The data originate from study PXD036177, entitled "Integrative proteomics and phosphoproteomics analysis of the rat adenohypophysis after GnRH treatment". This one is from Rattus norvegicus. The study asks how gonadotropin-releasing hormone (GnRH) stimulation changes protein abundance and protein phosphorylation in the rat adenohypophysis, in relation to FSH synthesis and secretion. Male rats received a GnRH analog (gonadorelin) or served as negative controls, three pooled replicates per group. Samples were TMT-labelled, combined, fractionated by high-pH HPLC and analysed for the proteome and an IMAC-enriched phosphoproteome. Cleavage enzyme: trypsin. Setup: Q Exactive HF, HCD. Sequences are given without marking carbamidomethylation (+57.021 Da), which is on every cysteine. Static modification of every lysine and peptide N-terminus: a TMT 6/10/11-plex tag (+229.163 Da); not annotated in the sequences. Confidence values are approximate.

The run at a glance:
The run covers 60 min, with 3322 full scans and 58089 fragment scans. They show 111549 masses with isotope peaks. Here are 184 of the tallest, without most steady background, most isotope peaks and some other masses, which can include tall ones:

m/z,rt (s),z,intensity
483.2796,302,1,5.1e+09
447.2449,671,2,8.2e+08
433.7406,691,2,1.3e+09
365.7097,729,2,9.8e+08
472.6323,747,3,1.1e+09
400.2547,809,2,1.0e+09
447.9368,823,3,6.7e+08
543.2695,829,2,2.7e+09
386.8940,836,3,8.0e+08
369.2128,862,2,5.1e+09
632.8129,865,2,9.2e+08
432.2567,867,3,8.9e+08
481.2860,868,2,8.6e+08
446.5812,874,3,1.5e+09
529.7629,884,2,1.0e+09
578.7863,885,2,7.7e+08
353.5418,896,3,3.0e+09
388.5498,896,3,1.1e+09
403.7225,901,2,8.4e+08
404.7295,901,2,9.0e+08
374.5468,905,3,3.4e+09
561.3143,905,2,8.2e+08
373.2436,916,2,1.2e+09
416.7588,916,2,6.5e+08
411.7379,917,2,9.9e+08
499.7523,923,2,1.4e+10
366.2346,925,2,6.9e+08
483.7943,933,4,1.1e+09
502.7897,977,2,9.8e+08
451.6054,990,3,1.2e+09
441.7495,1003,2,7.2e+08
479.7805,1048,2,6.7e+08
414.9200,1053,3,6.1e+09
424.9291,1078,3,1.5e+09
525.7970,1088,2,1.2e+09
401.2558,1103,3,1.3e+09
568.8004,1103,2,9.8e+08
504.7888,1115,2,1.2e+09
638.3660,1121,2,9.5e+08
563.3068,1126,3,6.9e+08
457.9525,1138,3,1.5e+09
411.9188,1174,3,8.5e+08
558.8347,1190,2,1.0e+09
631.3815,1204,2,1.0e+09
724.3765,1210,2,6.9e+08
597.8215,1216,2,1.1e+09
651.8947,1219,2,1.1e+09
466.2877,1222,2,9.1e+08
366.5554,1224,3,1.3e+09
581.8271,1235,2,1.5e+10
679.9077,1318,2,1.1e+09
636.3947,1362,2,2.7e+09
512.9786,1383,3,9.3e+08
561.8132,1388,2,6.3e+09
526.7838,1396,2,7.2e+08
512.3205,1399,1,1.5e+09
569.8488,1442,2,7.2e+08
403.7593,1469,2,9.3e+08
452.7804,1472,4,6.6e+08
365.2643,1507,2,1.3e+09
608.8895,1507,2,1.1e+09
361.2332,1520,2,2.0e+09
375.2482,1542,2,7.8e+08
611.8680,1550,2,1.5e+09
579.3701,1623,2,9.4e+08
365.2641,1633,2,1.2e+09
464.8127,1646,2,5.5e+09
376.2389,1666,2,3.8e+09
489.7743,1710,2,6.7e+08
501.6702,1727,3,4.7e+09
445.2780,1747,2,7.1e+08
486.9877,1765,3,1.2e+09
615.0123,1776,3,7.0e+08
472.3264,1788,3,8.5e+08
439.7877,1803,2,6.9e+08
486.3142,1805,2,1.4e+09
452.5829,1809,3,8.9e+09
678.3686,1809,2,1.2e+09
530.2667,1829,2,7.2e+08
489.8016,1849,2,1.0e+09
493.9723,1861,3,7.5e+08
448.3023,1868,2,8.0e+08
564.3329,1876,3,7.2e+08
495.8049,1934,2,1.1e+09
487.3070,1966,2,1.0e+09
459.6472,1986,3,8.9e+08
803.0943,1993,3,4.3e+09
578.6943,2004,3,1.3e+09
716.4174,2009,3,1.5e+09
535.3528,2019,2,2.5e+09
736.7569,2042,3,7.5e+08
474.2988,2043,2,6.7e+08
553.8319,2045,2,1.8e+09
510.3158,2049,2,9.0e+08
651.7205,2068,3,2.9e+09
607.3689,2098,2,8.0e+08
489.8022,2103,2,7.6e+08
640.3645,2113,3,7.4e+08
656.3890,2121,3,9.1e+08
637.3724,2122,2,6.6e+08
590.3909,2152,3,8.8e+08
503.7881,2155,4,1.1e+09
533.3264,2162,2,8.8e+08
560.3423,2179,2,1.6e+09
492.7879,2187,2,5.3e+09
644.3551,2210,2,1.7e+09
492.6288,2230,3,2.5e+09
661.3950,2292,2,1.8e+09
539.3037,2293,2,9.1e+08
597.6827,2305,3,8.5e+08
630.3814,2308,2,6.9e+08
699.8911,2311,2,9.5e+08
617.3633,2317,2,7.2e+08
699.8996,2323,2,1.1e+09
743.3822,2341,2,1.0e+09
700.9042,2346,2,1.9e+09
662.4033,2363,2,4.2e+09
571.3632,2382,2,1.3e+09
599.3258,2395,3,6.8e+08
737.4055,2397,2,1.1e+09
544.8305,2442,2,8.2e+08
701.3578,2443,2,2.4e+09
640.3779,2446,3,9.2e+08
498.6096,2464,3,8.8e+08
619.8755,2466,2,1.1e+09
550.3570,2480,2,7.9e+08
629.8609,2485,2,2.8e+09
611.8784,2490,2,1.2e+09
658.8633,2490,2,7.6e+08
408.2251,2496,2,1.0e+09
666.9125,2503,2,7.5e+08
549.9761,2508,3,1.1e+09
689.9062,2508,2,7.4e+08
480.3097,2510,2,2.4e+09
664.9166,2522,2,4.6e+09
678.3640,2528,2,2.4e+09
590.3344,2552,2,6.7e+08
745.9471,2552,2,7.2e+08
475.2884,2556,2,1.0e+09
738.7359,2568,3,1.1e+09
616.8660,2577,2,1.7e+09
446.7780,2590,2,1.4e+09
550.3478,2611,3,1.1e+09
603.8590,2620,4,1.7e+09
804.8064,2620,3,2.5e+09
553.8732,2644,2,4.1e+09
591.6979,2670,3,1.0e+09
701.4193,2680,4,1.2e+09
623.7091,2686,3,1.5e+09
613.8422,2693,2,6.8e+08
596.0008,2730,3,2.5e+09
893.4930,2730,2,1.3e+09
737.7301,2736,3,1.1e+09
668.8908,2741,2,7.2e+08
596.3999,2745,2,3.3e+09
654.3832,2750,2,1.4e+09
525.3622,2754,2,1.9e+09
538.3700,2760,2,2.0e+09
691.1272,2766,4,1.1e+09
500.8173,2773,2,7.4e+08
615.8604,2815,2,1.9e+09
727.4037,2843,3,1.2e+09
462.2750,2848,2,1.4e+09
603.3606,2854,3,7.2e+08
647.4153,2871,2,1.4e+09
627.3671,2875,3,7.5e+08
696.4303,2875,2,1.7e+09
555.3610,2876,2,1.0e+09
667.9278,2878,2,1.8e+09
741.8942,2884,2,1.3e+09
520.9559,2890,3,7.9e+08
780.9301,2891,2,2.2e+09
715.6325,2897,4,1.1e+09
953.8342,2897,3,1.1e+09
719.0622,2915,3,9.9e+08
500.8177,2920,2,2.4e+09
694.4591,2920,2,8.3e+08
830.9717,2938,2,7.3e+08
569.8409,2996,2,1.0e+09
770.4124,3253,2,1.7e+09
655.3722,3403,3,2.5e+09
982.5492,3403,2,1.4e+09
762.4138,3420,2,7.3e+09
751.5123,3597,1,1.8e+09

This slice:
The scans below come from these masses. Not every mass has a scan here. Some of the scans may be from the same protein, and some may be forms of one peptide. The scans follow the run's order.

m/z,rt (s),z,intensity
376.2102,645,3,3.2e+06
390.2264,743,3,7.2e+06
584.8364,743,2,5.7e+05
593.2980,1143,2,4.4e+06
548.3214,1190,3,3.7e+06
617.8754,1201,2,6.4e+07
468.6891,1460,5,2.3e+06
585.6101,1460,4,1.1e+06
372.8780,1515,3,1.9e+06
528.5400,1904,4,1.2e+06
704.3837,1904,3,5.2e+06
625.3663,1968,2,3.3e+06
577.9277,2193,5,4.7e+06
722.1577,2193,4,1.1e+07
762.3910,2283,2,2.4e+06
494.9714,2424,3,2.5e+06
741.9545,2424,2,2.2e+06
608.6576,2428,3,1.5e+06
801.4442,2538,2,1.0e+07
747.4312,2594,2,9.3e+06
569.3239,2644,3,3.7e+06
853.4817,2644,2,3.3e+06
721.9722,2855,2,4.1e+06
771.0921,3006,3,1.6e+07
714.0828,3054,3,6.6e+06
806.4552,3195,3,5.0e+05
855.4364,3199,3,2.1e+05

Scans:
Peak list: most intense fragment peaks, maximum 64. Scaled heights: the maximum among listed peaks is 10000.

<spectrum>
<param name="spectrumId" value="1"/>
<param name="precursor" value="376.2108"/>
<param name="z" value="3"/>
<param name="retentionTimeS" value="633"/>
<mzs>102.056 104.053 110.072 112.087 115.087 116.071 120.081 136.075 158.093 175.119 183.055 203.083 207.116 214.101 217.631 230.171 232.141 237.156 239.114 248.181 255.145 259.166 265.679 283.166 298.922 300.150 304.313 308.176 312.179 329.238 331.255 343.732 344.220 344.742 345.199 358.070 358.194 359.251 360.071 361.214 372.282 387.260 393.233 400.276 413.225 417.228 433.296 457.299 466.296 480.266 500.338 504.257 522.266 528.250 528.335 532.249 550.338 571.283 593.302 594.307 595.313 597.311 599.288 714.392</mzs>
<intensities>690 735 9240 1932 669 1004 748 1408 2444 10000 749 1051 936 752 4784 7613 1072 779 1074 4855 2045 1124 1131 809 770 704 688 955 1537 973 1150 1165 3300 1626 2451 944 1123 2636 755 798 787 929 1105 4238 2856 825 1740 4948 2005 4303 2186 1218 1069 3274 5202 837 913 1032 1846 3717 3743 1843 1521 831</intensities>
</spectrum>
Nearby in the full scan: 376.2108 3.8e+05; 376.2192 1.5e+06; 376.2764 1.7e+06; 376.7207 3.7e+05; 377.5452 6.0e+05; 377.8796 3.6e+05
Annotated peaks: y(1) (175.119) | Imm-H (110.072) | cleaved tag (230.171) | b(4) (528.335) | b(3) (457.299) | b(2) (400.276) | y(4) (528.250) | y(3) (413.225) | y(1)-NH3 (158.093) | a(4) (500.338) | Imm-R-NH3 (112.087) | y(2) (312.179) | y(5) (599.288) | y(3)(2+) (207.116) | b(6) (714.392) | a(2) (372.282) | y(5)(2+) (300.150)
Proposed sequence: IGGAADTHR, probability 99%

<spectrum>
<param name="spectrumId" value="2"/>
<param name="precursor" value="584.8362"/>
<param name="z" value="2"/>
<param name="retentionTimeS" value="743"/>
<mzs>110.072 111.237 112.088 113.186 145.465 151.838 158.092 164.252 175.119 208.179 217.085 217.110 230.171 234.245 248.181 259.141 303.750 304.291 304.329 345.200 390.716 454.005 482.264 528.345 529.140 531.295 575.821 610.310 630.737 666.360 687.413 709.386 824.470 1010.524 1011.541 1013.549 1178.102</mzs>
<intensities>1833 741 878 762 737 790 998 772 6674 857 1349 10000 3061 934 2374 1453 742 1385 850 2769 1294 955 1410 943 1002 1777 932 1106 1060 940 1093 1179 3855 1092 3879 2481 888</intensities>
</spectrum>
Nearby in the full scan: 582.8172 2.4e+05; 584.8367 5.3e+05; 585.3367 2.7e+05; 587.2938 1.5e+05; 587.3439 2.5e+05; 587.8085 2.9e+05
Annotated peaks: y(1) (175.119) | y(7) (824.470) | cleaved tag (230.171) | b(1) (345.200) | Imm-H (110.072) | y(2)-NH3 (259.141) | b(2) (482.264) | b(5)(2+) (390.716) | b(4) (709.386) | b(3) (610.310) | y(6) (687.413) | y(1)-NH3 (158.092) | parent-H2O(2+) (575.821) | Imm-R-NH3 (112.088)
Proposed sequence: DHQVALTR, probability 99%

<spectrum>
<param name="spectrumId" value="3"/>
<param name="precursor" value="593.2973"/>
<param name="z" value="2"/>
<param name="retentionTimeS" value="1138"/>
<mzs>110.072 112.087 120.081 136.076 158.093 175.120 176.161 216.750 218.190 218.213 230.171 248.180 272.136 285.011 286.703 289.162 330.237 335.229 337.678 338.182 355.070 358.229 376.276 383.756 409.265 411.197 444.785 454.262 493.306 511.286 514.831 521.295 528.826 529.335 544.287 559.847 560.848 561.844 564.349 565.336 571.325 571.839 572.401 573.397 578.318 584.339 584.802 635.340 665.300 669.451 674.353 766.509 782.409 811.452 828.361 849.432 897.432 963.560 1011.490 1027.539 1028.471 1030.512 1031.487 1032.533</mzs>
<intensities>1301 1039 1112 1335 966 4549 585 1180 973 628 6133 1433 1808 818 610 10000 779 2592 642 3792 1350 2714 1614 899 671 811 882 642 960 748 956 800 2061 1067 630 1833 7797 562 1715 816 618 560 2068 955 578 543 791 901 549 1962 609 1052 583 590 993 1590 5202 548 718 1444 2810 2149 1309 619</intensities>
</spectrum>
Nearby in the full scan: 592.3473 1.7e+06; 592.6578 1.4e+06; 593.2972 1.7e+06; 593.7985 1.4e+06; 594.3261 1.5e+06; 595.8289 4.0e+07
Annotated peaks: y(2) (289.162) | cleaved tag (230.171) | b(6) (897.432) | y(1) (175.120) | b(1) (358.229) | y(2)-NH3 (272.136) | Imm-Y (136.076) | Imm-F (120.081) | Imm-R-NH3 (112.087) | y(7) (828.361) | y(1)-NH3 (158.093) | a(2) (493.306) | b(4) (635.340) | b(2) (521.295) | a(1) (330.237) | b(7) (1011.490) | b(5) (782.409) | b(3) (578.318) | y(6) (665.300)
Proposed sequence: QYGGFDNR, probability 99%

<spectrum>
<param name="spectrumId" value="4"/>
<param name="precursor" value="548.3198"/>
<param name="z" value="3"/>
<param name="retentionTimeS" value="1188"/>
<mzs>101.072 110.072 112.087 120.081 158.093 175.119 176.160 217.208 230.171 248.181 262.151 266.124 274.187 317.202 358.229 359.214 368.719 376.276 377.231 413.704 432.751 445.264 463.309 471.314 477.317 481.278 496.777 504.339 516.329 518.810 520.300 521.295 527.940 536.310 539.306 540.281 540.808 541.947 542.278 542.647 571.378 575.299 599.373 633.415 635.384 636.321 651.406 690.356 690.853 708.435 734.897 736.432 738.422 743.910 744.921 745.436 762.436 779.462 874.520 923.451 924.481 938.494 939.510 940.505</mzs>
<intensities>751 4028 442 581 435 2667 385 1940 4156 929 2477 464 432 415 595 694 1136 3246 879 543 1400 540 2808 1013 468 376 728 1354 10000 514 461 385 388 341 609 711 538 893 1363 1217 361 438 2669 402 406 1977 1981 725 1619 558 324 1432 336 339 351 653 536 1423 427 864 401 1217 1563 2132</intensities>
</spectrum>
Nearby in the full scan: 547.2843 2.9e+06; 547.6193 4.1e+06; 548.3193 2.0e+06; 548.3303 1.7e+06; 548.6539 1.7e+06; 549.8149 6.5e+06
Annotated peaks: cleaved tag (230.171) | Imm-H (110.072) | y(1) (376.276) | b(3) (599.373) | y(3) (651.406) | b(4) (736.432) | y(4) (779.462) | b(5)(2+) (432.751) | y(2) (504.339) | parent-NH3(3+) (542.647) | b(4)(2+) (368.719) | b(2) (471.314) | Imm-Q (101.072) | b(6)(2+) (496.777) | b(1) (358.229) | Imm-F (120.081) | a(4) (708.435) | y(4)-NH3 (762.436) | a(3) (571.378)
Proposed sequence: QLQHQQFQK, probability 99%

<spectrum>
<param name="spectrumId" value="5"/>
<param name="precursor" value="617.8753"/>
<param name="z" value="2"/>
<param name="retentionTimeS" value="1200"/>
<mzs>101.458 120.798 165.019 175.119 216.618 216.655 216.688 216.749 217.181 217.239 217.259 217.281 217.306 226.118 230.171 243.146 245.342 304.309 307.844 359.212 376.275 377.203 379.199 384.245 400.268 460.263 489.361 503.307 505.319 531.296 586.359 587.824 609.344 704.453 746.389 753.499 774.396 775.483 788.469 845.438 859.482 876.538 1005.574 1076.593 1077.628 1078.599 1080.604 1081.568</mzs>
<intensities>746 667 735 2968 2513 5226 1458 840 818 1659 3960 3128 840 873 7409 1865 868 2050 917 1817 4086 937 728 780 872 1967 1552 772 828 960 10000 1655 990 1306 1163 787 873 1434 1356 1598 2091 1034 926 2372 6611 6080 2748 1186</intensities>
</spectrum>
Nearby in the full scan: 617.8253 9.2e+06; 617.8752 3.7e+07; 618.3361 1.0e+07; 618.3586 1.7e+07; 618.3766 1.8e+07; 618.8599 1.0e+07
Annotated peaks: cleaved tag (230.171) | y(1) (376.275) | b(6) (859.482) | b(2) (460.263) | b(1) (359.212) | y(2) (489.361) | y(5) (775.483) | y(4) (704.453) | b(5) (746.389) | y(6) (876.538) | b(3) (531.296) | a(3) (503.307)
Proposed sequence: ETASQLK, probability 99%

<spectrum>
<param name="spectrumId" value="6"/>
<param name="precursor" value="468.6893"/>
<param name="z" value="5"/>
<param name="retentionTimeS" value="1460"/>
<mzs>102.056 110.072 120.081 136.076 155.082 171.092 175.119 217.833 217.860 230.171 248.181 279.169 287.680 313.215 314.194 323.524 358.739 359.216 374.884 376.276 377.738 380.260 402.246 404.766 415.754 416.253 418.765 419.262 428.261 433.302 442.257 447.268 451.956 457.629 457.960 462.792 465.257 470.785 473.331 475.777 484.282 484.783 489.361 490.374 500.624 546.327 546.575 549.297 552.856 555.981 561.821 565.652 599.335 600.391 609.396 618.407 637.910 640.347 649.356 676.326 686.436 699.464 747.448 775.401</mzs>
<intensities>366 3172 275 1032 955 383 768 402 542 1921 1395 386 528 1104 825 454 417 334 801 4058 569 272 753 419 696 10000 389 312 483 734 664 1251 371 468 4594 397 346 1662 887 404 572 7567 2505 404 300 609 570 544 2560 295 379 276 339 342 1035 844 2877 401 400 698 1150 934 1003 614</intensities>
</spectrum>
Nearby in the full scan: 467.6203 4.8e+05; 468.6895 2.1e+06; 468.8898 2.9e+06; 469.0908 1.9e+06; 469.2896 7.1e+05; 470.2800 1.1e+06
Annotated peaks: b(3)(2+) (416.253) | b(4)(2+) (484.783) | y(8)(3+) (457.960) | y(1) (376.276) | Imm-H (110.072) | y(7)(2+) (637.910) | y(5)(2+) (552.856) | y(2) (489.361) | cleaved tag (230.171) | y(8)(2+) (686.436) | y(6)(2+) (609.396) | y(4) (747.448) | int. PG (155.082) | y(3) (618.407) | b(6)(3+) (374.884) | b(4)(3+) (323.524) | b(2)(2+) (358.739) | b(4)-H2O(2+) (475.777) | b(6)(2+) (561.821) | Imm-E (102.056) | y(3)-H2O (600.391)
Proposed sequence: KEDHPGIKEELK, probability 99%

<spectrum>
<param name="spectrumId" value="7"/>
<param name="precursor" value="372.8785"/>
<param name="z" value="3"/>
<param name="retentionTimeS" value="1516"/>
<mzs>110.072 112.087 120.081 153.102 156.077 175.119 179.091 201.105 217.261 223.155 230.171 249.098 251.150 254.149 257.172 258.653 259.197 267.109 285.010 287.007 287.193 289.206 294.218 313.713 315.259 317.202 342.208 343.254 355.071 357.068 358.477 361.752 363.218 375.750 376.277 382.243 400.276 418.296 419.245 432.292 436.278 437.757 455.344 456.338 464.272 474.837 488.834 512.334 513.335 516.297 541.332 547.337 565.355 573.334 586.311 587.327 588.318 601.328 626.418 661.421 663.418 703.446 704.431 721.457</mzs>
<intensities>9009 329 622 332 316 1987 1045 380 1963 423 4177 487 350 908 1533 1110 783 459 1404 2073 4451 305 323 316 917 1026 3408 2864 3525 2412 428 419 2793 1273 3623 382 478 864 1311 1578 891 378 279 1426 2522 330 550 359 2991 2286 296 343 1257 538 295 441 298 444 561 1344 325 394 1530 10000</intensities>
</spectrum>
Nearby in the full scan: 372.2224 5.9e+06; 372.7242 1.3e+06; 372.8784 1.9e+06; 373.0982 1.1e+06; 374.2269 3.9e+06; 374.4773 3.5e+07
Annotated peaks: Imm-H (110.072) | cleaved tag (230.171) | b(2) (464.272) | y(4) (516.297) | y(1) (175.119) | y(3) (419.245) | y(4)(2+) (258.653) | b(1) (317.202) | a(2) (436.278) | Imm-F (120.081) | a(3) (573.334) | b(3) (601.328) | Imm-R-NH3 (112.087) | a(1) (289.206)
Proposed sequence: SFHPMLR, probability 90%

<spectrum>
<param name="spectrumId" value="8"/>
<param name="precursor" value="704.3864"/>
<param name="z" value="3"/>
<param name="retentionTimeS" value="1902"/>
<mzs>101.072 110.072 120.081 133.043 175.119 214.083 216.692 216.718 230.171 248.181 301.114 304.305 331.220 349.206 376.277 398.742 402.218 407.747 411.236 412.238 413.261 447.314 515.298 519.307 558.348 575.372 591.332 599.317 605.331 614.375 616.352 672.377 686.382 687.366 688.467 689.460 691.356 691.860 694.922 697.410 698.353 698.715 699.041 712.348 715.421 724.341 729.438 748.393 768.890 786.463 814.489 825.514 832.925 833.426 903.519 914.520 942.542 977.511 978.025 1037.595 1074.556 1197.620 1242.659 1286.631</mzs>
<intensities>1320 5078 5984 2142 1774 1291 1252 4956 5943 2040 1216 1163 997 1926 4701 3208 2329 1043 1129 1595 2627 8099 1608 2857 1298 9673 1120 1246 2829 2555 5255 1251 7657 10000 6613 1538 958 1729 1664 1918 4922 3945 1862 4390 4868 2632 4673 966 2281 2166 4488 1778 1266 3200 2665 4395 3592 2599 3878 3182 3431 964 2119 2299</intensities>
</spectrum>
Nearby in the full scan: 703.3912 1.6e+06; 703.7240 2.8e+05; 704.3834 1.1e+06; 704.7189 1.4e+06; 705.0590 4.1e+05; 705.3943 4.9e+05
Annotated peaks: y(3) (575.372) | y(2) (447.314) | y(4) (688.467) | cleaved tag (230.171) | b(4) (616.352) | Imm-H (110.072) | y(1) (376.277) | b(5) (729.438) | b(7) (914.520) | b(11)(2+) (712.348) | parent-NH3(3+) (698.715) | b(8) (1074.556) | y(7) (1037.595) | y(7)(2+) (519.307) | y(5)(2+) (413.261) | b(2) (402.218) | b(10) (1286.631) | b(12)(2+) (768.890) | b(6) (786.463) | Imm-C(cam) (133.043) | y(5) (825.514) | y(10)(2+) (691.860) | Imm-Q (101.072) | y(3)-NH3 (558.348) | b(13)(2+) (832.925) | y(8)(2+) (599.317) | y(11)(2+) (748.393) | y(8) (1197.620)
Proposed sequence: GDTLIGQCPDHLQAK, probability 99%

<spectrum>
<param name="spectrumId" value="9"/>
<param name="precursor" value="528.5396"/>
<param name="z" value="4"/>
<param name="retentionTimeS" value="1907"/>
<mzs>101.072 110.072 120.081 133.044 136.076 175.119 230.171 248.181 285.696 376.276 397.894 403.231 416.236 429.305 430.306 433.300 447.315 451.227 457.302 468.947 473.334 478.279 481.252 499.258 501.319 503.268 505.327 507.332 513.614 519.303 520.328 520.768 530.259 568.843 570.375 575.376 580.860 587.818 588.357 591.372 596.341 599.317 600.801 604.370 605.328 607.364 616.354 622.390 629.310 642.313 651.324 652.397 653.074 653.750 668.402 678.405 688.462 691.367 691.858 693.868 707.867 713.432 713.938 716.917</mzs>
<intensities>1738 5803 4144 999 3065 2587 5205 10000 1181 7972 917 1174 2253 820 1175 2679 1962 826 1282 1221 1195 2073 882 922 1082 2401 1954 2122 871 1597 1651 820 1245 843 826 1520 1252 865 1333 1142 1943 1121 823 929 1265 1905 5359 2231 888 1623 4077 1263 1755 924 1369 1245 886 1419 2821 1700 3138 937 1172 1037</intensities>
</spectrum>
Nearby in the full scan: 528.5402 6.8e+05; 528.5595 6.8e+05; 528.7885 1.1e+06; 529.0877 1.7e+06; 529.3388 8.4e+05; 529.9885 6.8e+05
Same neutral mass as scan 8, at another charge and at about the same time. Recurring here: scan 8's b(4), y(1), y(2), y(3), y(4), y(7)(2+), y(8)(2+) and y(10)(2+).
Annotated peaks: y(1) (376.276) | Imm-H (110.072) | b(4) (616.354) | cleaved tag (230.171) | y(10)(2+) (691.858) | b(3) (503.268) | y(2) (447.315) | Imm-Q (101.072) | y(7)(2+) (519.303) | y(3) (575.376) | a(4) (588.357) | y(8)(2+) (599.317) | Imm-C(cam) (133.044) | y(4) (688.462) | y(2)-H2O (429.305)
Proposed sequence: GDTLIGQCPDHLQAK, probability 99%

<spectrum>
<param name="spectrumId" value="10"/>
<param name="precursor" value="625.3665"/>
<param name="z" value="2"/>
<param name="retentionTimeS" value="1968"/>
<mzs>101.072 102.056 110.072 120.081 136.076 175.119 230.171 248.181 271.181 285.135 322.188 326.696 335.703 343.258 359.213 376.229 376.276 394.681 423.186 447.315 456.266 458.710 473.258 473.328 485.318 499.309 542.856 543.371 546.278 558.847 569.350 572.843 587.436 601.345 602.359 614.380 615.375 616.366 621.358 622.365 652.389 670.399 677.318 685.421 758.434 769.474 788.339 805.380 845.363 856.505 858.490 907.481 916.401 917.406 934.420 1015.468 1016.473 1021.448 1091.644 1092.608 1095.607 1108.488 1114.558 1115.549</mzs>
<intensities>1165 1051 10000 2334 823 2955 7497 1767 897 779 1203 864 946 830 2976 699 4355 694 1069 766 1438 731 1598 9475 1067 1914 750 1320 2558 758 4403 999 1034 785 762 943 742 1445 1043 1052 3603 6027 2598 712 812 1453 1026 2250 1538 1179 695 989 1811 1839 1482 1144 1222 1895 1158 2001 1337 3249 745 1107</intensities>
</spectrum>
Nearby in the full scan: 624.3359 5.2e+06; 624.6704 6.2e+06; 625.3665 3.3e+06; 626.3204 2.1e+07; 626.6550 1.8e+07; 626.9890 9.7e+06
Annotated peaks: cleaved tag (230.171) | y(1) (376.276) | parent-H2O(2+) (616.366) | Imm-E (102.056) | y(6) (907.481) | b(1) (343.258) | b(3) (601.345) | y(2) (447.315)
Proposed sequence: LEEAMAK, probability 90%
Likely also present: EPITVSSEQMSHFR [z=3] - y(1) (175.119) | y(2) (322.188) | b(2) (456.266) | y(4) (546.278) | b(3) (569.350) | b(4) (670.399) | y(5) (677.318) | b(5) (769.474) | y(6) (805.380) | b(6) (856.505) | y(7) (934.420) | y(9) (1108.488)

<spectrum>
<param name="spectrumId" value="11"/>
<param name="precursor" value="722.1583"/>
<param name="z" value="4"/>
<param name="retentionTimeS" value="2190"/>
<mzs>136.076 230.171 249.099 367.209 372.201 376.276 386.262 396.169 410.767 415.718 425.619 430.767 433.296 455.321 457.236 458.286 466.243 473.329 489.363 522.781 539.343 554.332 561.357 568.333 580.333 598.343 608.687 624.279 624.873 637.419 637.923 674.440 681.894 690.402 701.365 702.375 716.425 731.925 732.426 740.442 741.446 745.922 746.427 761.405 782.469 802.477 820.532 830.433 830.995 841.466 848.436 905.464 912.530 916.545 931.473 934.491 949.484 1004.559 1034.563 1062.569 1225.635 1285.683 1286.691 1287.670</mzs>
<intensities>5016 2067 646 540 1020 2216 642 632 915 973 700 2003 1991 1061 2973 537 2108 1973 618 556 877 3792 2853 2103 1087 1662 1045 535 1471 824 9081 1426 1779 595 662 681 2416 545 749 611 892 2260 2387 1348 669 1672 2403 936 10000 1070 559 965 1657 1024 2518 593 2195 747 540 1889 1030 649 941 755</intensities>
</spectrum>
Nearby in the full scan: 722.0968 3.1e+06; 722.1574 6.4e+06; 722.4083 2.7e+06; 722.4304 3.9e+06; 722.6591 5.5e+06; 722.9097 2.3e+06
Annotated peaks: y(11)(2+) (830.995) | y(7)(2+) (637.923) | Imm-Y (136.076) | y(11)(3+) (554.332) | b(7)-H2O (931.473) | y(5) (820.532) | y(1) (376.276) | b(7) (949.484) | cleaved tag (230.171) | b(8) (1062.569) | b(4) (598.343) | y(12)(2+) (912.530) | b(5) (761.405) | b(4)-H2O (580.333) | int. PSSDPK (841.466) | int. PK (455.321) | y(12)(3+) (608.687) | b(9) (1225.635) | b(6)-H2O (830.433) | y(5)(2+) (410.767) | y(7)(3+) (425.619) | y(10)(2+) (782.469) | a(2) (386.262) | y(2) (489.363) | b(6) (848.436)
Proposed sequence: SPPSYSTLYPSSDPKPPHLK, probability 99%

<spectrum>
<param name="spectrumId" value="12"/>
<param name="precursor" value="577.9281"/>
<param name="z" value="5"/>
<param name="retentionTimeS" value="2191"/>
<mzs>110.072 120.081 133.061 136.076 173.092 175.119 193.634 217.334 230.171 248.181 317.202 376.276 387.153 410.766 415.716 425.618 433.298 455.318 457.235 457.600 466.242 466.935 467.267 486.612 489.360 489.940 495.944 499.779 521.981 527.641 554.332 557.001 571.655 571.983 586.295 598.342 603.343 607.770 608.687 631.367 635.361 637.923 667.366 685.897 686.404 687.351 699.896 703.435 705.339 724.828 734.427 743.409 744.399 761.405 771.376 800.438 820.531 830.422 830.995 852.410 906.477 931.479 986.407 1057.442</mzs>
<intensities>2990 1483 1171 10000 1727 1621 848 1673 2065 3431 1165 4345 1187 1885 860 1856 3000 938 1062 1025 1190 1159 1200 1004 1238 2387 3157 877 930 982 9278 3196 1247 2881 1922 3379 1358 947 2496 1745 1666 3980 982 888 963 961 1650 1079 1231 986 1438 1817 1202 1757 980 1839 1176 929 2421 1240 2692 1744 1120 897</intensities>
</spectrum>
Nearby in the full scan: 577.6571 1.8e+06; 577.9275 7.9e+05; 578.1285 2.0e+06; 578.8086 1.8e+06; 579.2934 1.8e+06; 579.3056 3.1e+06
The same neutral mass as scan 11, in a different charge state and at about the same time. The peaks in common include that scan's y(2), y(5), y(5)(2+), y(7)(2+), y(7)(3+), y(11)(2+), y(11)(3+) and y(12)(3+).
Annotated peaks: Imm-Y (136.076) | y(11)(3+) (554.332) | y(1) (376.276) | y(7)(2+) (637.923) | b(4) (598.342) | Imm-H (110.072) | y(12)(3+) (608.687) | y(11)(2+) (830.995) | cleaved tag (230.171) | y(5)(2+) (410.766) | y(7)(3+) (425.618) | b(5) (761.405) | b(7)-H2O (931.479) | y(2) (489.360) | int. PSSD (387.153) | y(5) (820.531) | b(1) (317.202) | int. PK (455.318) | y(10)(3+) (521.981) | b(6)-H2O (830.422)
Proposed sequence: SPPSYSTLYPSSDPKPPHLK, probability 99%

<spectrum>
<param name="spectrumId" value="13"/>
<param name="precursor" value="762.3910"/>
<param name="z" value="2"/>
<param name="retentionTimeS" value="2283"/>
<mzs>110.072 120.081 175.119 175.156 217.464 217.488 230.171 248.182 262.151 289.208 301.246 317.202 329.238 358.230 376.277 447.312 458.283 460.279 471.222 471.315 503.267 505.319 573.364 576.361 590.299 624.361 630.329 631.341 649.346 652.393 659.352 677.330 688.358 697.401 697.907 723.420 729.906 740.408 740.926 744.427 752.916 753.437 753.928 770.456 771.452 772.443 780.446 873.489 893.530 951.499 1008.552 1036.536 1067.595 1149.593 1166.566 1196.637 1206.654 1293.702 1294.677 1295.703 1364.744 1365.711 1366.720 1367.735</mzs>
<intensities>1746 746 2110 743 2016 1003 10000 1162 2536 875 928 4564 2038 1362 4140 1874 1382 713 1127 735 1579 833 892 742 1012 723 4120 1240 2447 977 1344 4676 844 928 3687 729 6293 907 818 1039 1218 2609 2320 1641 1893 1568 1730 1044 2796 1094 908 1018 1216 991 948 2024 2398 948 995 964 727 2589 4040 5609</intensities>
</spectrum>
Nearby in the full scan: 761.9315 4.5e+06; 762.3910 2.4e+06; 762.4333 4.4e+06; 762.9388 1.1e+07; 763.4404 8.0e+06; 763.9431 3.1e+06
Annotated peaks: cleaved tag (230.171) | y(2) (262.151) | y(1) (175.119) | b(1) (358.230) | y(4)-NH3 (471.222) | b(7) (1036.536) | y(10) (1166.566) | Imm-F (120.081) | b(2) (471.315)
Proposed sequence: QLTEMGFPESR, probability 90%

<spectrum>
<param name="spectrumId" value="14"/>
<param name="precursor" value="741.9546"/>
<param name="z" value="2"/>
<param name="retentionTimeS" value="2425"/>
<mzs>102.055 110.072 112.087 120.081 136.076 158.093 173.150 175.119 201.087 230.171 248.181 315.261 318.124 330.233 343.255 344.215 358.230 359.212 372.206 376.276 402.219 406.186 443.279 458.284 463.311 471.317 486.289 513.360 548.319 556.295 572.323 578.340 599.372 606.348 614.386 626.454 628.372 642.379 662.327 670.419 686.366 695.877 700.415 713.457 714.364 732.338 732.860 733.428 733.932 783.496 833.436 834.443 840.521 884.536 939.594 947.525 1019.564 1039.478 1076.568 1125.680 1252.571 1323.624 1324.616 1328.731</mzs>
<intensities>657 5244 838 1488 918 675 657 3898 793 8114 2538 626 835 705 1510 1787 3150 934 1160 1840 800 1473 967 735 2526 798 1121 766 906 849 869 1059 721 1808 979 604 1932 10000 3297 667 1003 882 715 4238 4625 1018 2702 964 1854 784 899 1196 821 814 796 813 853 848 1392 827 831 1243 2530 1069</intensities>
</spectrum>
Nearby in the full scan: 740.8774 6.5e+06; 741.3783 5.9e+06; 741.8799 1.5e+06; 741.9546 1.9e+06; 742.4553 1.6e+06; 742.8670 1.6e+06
Annotated peaks: cleaved tag (230.171) | y(1) (175.119) | b(1) (358.230) | b(2) (486.289) | Imm-R-NH3 (112.087) | y(10) (1125.680) | b(6) (840.521) | y(8) (884.536) | b(7) (939.594) | b(5) (783.496) | b(3) (599.372) | y(6) (700.415) | a(1) (330.233) | y(1)-NH3 (158.093) | b(4) (670.419)
Proposed sequence: QQLALGVLQQR, probability 99%
Likely also present: NVENFLEACR [z=2] - y(3) (406.186) | b(3) (572.323) | b(4) (686.366) | b(5) (833.436)

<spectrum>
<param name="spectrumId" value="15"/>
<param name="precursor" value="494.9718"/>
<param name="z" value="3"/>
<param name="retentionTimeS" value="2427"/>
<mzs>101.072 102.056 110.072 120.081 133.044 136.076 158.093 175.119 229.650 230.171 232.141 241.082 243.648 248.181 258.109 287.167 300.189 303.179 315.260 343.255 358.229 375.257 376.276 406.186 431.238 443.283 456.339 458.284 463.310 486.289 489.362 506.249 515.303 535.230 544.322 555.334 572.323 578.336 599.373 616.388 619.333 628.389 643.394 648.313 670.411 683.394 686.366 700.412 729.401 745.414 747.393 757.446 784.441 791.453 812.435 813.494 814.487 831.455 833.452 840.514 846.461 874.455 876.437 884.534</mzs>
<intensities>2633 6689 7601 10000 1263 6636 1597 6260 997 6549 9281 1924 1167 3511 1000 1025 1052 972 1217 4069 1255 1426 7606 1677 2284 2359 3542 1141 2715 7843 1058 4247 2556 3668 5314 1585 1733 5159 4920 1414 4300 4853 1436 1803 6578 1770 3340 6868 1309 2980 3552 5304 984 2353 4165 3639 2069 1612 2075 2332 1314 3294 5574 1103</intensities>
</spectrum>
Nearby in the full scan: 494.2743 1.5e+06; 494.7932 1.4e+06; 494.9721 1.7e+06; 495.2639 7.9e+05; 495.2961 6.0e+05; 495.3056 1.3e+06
The same neutral mass as scan 14, at another charge and at about the same time. Recurring here: scan 14's b(1), b(2), b(3), b(4), b(6), y(1), y(6) and y(8).
Annotated peaks: b(2) (486.289) | y(6) (700.412) | b(4) (670.411) | cleaved tag (230.171) | y(1) (175.119) | y(4) (544.322) | b(3) (599.373) | y(7) (813.494) | Imm-Q (101.072) | b(6) (840.514) | y(3) (431.238) | y(1)-NH3 (158.093) | y(5) (643.394) | b(1) (358.229) | y(8) (884.534) | y(2) (303.179)
Proposed sequence: QQLALGVLQQR, probability 99%

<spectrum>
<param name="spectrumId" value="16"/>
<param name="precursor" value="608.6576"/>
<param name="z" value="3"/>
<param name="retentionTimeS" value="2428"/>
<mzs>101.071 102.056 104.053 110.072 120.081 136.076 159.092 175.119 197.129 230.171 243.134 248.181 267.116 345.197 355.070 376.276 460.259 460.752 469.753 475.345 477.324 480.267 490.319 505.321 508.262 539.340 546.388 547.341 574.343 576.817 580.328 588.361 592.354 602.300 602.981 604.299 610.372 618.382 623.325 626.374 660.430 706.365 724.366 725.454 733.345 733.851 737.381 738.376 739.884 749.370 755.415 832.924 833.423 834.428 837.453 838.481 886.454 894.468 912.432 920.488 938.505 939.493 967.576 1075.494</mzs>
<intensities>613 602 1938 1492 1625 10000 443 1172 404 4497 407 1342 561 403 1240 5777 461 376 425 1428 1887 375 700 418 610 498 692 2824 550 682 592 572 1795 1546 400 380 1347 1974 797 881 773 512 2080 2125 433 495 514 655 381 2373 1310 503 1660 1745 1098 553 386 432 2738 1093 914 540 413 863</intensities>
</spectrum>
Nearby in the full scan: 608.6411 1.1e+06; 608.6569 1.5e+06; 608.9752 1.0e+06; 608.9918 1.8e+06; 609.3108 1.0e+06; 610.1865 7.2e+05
Annotated peaks: Imm-Y (136.076) | y(1) (376.276) | cleaved tag (230.171) | b(4) (724.366) | Imm-M (104.053) | y(2) (477.324) | y(3) (592.354) | y(4) (755.415) | b(5) (837.453) | b(6)-H2O (920.488) | b(6) (938.505) | b(3) (623.325) | Imm-E (102.056) | y(3)-H2O (574.343) | b(4)-H2O (706.365) | b(2) (460.259) | parent-NH3(3+) (602.981) | y(5) (886.454)
Proposed sequence: TEYTITMYDTK, probability 99%

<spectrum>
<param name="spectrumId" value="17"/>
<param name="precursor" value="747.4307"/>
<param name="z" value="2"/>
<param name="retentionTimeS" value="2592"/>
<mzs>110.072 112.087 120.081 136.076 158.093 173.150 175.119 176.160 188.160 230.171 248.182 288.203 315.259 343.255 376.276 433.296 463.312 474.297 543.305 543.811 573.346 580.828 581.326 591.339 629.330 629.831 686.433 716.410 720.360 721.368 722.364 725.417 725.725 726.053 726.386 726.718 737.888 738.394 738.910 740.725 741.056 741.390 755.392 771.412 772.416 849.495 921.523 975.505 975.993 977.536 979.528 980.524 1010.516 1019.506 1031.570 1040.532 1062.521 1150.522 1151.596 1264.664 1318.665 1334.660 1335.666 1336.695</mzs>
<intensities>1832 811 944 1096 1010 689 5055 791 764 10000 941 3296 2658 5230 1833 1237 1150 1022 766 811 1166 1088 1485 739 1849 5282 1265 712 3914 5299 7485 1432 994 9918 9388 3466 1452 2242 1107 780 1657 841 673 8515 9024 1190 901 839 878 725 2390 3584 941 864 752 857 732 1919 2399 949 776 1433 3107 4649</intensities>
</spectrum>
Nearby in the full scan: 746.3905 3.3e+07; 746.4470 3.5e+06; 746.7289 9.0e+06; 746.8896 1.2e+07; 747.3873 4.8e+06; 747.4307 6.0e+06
Annotated peaks: cleaved tag (230.171) | b(1) (343.255) | y(1) (175.119) | y(2) (288.203) | a(1) (315.259) | y(9) (1151.596) | b(4) (686.433) | b(5) (849.495) | b(3) (573.346) | parent-NH3(2+) (738.910) | Imm-Y (136.076) | y(1)-NH3 (158.093) | y(7) (921.523) | Imm-R-NH3 (112.087) | b(6) (977.536)
Proposed sequence: LTELYQQTIR, probability 99%

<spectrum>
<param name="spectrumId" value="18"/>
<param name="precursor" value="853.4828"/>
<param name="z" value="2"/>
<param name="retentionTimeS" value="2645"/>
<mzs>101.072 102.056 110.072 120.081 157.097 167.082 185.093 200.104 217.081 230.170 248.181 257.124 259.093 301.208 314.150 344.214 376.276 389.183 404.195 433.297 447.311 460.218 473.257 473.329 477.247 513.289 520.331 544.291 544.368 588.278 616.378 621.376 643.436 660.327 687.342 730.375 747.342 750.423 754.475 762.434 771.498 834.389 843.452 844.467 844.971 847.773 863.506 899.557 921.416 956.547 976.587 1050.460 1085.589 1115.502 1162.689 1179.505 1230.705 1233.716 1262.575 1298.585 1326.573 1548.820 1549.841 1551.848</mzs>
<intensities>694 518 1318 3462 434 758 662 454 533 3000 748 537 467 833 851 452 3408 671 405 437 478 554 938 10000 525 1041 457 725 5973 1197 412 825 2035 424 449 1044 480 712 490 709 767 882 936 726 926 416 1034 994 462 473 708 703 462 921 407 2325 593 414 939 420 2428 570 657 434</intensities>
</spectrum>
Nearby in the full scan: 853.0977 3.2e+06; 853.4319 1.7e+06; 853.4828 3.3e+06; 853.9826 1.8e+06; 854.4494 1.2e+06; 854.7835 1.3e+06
Annotated peaks: y(1) (376.276) | cleaved tag (230.170) | b(4) (730.375) | y(6) (863.506) | b(2) (473.257) | b(5) (843.452) | parent-NH3(2+) (844.971) | y(4) (621.376) | parent-H2O(2+) (844.467) | b(3) (544.291) | y(5) (750.423) | y(7) (976.587) | Imm-E (102.056) | b(6) (956.547) | b(7) (1085.589) | y(3) (520.331) | b(1) (344.214) | y(2) (433.297) | y(9) (1233.716) | y(8) (1162.689)
Proposed sequence: NEAWILETSGK, probability 99%
Likely also present: APDM[Oxidation]SSSEEFPSFGAQVAPK [z=3] - y(2) (473.329) | b(3) (513.289) | y(3) (544.368) | y(4) (643.436) | b(4) (660.327) | y(5) (771.498) | b(6) (834.389) | y(7) (899.557) | b(7) (921.416) | b(8) (1050.460) | b(9) (1179.505) | y(10) (1230.705) | b(10) (1326.573)

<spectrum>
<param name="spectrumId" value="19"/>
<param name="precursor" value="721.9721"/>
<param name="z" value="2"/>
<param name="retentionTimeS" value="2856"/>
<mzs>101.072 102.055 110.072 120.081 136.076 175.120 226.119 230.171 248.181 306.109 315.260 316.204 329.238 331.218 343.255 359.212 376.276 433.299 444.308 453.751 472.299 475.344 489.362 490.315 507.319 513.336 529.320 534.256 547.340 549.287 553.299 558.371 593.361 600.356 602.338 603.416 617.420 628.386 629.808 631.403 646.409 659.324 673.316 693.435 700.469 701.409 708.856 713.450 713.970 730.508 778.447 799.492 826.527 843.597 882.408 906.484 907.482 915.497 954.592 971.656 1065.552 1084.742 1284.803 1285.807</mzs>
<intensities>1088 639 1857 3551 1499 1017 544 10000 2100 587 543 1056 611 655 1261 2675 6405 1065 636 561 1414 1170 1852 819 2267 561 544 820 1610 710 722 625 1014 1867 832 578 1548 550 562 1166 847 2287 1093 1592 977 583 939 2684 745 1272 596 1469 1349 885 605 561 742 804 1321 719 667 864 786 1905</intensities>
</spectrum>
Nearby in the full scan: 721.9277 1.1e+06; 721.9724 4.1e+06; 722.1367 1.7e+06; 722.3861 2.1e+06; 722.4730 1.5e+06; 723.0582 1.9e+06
Annotated peaks: cleaved tag (230.171) | y(1) (376.276) | b(4) (713.450) | b(1) (359.212) | b(3) (600.356) | y(2) (489.362) | y(3) (617.420) | b(2) (472.299) | b(5) (826.527) | b(6) (954.592) | y(4) (730.508) | Imm-Q (101.072) | y(5) (843.597) | y(7) (1084.742) | y(6) (971.656) | a(1) (331.218) | Imm-E (102.055) | a(2) (444.308)
Proposed sequence: EIQLLQLK, probability 99%

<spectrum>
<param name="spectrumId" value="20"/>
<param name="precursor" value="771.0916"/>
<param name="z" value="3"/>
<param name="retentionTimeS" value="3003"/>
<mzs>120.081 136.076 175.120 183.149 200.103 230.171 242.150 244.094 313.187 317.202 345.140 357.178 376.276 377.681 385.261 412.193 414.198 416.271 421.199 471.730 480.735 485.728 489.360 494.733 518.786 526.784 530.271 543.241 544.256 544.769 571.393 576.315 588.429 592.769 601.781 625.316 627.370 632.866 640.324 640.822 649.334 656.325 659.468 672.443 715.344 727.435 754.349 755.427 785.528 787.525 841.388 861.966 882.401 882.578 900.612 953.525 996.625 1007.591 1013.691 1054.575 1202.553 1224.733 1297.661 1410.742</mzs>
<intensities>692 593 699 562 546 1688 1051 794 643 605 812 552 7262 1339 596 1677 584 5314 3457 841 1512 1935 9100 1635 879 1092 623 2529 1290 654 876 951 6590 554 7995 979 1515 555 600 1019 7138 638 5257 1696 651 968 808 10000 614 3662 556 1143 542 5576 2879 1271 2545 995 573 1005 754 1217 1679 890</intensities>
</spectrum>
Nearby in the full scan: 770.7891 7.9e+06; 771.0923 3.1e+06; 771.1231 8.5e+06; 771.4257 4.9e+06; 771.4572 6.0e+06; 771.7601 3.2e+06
Annotated peaks: b(8)(2+) (601.781) | y(8) (882.578) | b(5)(2+) (421.199) | y(9) (996.625) | b(6)-H2O(2+) (485.728) | y(6) (672.443) | cleaved tag (230.171) | b(5)-H2O(2+) (412.193) | b(6)(2+) (494.733) | b(4)(2+) (377.681) | y(11) (1224.733) | b(3) (625.316) | y(5) (571.393) | b(8) (1202.553) | y(1) (175.120) | Imm-F (120.081) | b(10)(2+) (715.344) | y(7) (785.528) | b(5) (841.388) | b(8)-H2O(2+) (592.769)
Proposed sequence: EEHESFVDINPLTGIILR, probability 99%
Likely also present: SVPNQPTTNEILQAVLK [z=3] - y(1) (376.276) | b(2) (416.271) | y(2) (489.360) | y(3) (588.429) | b(4) (627.370) | y(4) (659.468) | b(5) (755.427) | y(5) (787.525) | y(6) (900.612) | b(7) (953.525) | y(7) (1013.691) | b(8) (1054.575) | b(10) (1297.661) | b(11) (1410.742)

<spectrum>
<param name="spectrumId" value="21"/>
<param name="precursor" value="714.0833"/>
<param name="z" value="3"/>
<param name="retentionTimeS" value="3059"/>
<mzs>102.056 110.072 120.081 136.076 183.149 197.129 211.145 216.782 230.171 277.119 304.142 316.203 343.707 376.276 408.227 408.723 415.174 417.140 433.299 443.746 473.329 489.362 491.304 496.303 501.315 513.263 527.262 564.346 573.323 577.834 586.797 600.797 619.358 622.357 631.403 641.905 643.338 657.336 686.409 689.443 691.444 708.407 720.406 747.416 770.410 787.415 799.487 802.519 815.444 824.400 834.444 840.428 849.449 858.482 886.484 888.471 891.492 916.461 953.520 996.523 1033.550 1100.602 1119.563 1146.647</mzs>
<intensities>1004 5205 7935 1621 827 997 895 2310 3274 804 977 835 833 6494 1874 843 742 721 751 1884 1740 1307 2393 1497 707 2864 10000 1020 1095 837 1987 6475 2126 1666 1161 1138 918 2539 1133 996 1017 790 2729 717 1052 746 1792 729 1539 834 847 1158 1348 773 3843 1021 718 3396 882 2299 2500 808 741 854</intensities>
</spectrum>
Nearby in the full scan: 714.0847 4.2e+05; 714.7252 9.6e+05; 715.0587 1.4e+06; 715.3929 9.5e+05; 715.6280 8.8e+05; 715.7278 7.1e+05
Annotated peaks: y(1) (376.276) | Imm-H (110.072) | cleaved tag (230.171) | y(2) (489.362) | Imm-E (102.056) | y(4) (689.443) | b(8) (1100.602) | parent-NH3(3+) (708.407) | b(6) (858.482) | y(5) (802.519)
Proposed sequence: ELISADLEHTLAELK, probability 90%
Likely also present: AANSLEAFIFETQDK [z=3] - y(2) (491.304) | b(4) (573.323) | b(5) (686.409) | y(4) (720.406) | b(6) (815.444) | y(5) (849.449) | b(7) (886.484) | y(6) (996.523) | b(8) (1033.550) | b(9) (1146.647)

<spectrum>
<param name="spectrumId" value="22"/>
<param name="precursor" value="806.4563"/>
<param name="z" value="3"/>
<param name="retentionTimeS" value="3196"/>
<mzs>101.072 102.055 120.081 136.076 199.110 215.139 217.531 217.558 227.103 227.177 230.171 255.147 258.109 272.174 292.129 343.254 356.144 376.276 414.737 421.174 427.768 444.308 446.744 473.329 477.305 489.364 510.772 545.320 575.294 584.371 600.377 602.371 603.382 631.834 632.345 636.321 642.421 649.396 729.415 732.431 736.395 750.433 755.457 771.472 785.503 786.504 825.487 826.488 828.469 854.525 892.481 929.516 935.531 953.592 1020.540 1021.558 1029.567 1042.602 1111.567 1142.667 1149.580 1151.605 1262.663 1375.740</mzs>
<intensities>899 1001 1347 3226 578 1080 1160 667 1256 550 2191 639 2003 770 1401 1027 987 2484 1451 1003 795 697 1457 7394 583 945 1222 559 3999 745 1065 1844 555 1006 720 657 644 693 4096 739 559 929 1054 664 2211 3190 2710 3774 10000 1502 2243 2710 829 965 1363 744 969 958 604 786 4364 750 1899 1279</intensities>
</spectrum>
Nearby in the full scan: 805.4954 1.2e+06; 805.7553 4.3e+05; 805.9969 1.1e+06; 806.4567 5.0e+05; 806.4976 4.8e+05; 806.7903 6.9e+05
Annotated peaks: y(5) (828.469) | y(2) (473.329) | b(7) (1149.580) | b(4) (729.415) | Imm-Y (136.076) | y(6) (929.516) | y(1) (376.276) | b(5) (892.481) | cleaved tag (230.171) | int. QE (258.109) | b(8) (1262.663) | y(3) (602.371) | y(5)(2+) (414.737) | int. YQ (292.129) | b(6) (1020.540) | b(9) (1375.740) | int. PE (227.103) | int. LT (215.139) | b(3) (600.377) | int. EYQ (421.174) | Imm-E (102.055) | int. PEE (356.144) | y(7) (1042.602) | Imm-Q (101.072) | int. TP (199.110) | int. IL (227.177)
Proposed sequence: WLAEYQEILLTPEEPK, probability 98%

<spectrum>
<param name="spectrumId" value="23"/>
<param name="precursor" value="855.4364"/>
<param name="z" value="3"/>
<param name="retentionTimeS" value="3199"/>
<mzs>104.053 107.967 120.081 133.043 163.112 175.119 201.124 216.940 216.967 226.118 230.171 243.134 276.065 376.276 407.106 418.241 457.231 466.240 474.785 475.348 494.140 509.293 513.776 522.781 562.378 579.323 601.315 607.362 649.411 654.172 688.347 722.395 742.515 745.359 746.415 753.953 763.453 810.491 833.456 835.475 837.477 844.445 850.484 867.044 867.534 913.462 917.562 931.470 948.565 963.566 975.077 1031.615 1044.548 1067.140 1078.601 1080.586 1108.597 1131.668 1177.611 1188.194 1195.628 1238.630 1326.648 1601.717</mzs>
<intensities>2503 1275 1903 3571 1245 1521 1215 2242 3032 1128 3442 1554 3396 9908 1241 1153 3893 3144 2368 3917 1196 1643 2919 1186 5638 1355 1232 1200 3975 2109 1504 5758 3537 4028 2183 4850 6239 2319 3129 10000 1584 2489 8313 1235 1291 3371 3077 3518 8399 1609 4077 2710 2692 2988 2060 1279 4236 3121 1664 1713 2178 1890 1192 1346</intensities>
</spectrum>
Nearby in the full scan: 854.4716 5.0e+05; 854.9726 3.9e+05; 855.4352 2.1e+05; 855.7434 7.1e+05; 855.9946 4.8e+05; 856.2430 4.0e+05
Annotated peaks: b(5) (835.475) | y(1) (376.276) | b(6) (948.565) | y(6) (850.484) | y(5) (763.453) | b(4) (722.395) | y(3) (562.378) | b(7) (1108.597) | y(17)(3+) (745.359) | y(4) (649.411) | y(2) (475.348) | Imm-C(cam) (133.043) | cleaved tag (230.171) | int. CD (276.065) | y(6)-NH3 (833.456) | Imm-M (104.053) | b(8) (1195.628) | y(8) (1078.601) | y(9) (1238.630) | b(8)-H2O (1177.611) | y(7) (963.566) | b(11) (1601.717) | int. MCD (407.106) | int. LS (201.124) | b(3) (607.362) | int. SMCD (494.140)
Proposed sequence: TYLDLLCSMCDLSNSSVK, probability 99%
Likely also present: EGNASGVSLLEALDTILPPTRPTDKPLR [z=4] - y(1) (175.119) | b(4) (601.315) | b(5) (688.347) | y(4) (742.515) | b(8) (931.470) | b(9) (1044.548)

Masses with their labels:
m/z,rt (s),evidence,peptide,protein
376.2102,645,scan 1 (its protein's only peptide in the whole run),IGGAADTHR,Glrx2 (rests on one peptide)
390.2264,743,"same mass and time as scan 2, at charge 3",DHQVALTR,Syne1
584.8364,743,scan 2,DHQVALTR,Syne1
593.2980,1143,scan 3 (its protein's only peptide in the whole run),QYGGFDNR,Ptprs (rests on one peptide)
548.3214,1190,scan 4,QLQHQQFQK,Ern1
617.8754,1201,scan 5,ETASQLK,Scarb2
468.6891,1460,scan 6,KEDHPGIKEELK,Gsto1
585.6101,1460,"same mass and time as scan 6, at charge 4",KEDHPGIKEELK,Gsto1
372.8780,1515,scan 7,SFHPMLR,Syne1
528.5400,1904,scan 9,GDTLIGQCPDHLQAK,Syne1
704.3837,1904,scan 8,GDTLIGQCPDHLQAK,Syne1
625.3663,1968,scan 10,LEEAMAK,a variant or close relative of Gsto1
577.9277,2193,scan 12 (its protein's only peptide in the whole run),SPPSYSTLYPSSDPKPPHLK,Synpo (rests on one peptide)
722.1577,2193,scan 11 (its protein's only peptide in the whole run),SPPSYSTLYPSSDPKPPHLK,Synpo (rests on one peptide)
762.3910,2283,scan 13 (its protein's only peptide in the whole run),QLTEMGFPESR,Ubac1 (rests on one peptide)
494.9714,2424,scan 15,QQLALGVLQQR,Syne1
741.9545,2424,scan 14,QQLALGVLQQR,Syne1
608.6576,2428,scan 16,TEYTITMYDTK,Ern1
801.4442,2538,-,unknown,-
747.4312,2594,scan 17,LTELYQQTIR,Syne1
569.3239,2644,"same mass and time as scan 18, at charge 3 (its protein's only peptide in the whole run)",NEAWILETSGK,Scrn3 (rests on one peptide)
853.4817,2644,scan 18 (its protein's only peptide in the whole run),NEAWILETSGK,Scrn3 (rests on one peptide)
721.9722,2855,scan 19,EIQLLQLK,Syne1
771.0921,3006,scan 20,EEHESFVDINPLTGIILR,Scarb2
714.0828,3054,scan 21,ELISADLEHTLAELK,Syne1
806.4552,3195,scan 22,WLAEYQEILLTPEEPK,Syne1
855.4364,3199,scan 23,TYLDLLCSMCDLSNSSVK,Syne1

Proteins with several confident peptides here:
- Scans 2, 7, 8, 9, 14, 15, 17, 19, 21, 22 and 23: 9 peptides of Spectrin repeat containing nuclear envelope protein 1 (Syne1, A0ABK0LEP2). These scans cover residues 1786-1793, 3623-3630, 3819-3834, 3975-3989, 4076-4093, 4945-4959, 5252-5262, 5492-5501 and 8806-8812 of its 8820 residues.
- Scans 4 and 16: 2 peptides of Serine/threonine-protein kinase/endoribonuclease IRE1 (Ern1, A0A0G2K2H4). These scans cover residues 161-171 and 475-483 of its 977 residues.
- Scans 5 and 20: 2 peptides of Lysosome membrane protein 2 (Scarb2, P27615). These scans cover residues 361-378 and 420-426 of its 478 residues.
- Scans 6 and 10: 2 peptides of Glutathione S-transferase omega-1 (Gsto1, Q9Z339) or of its close relatives.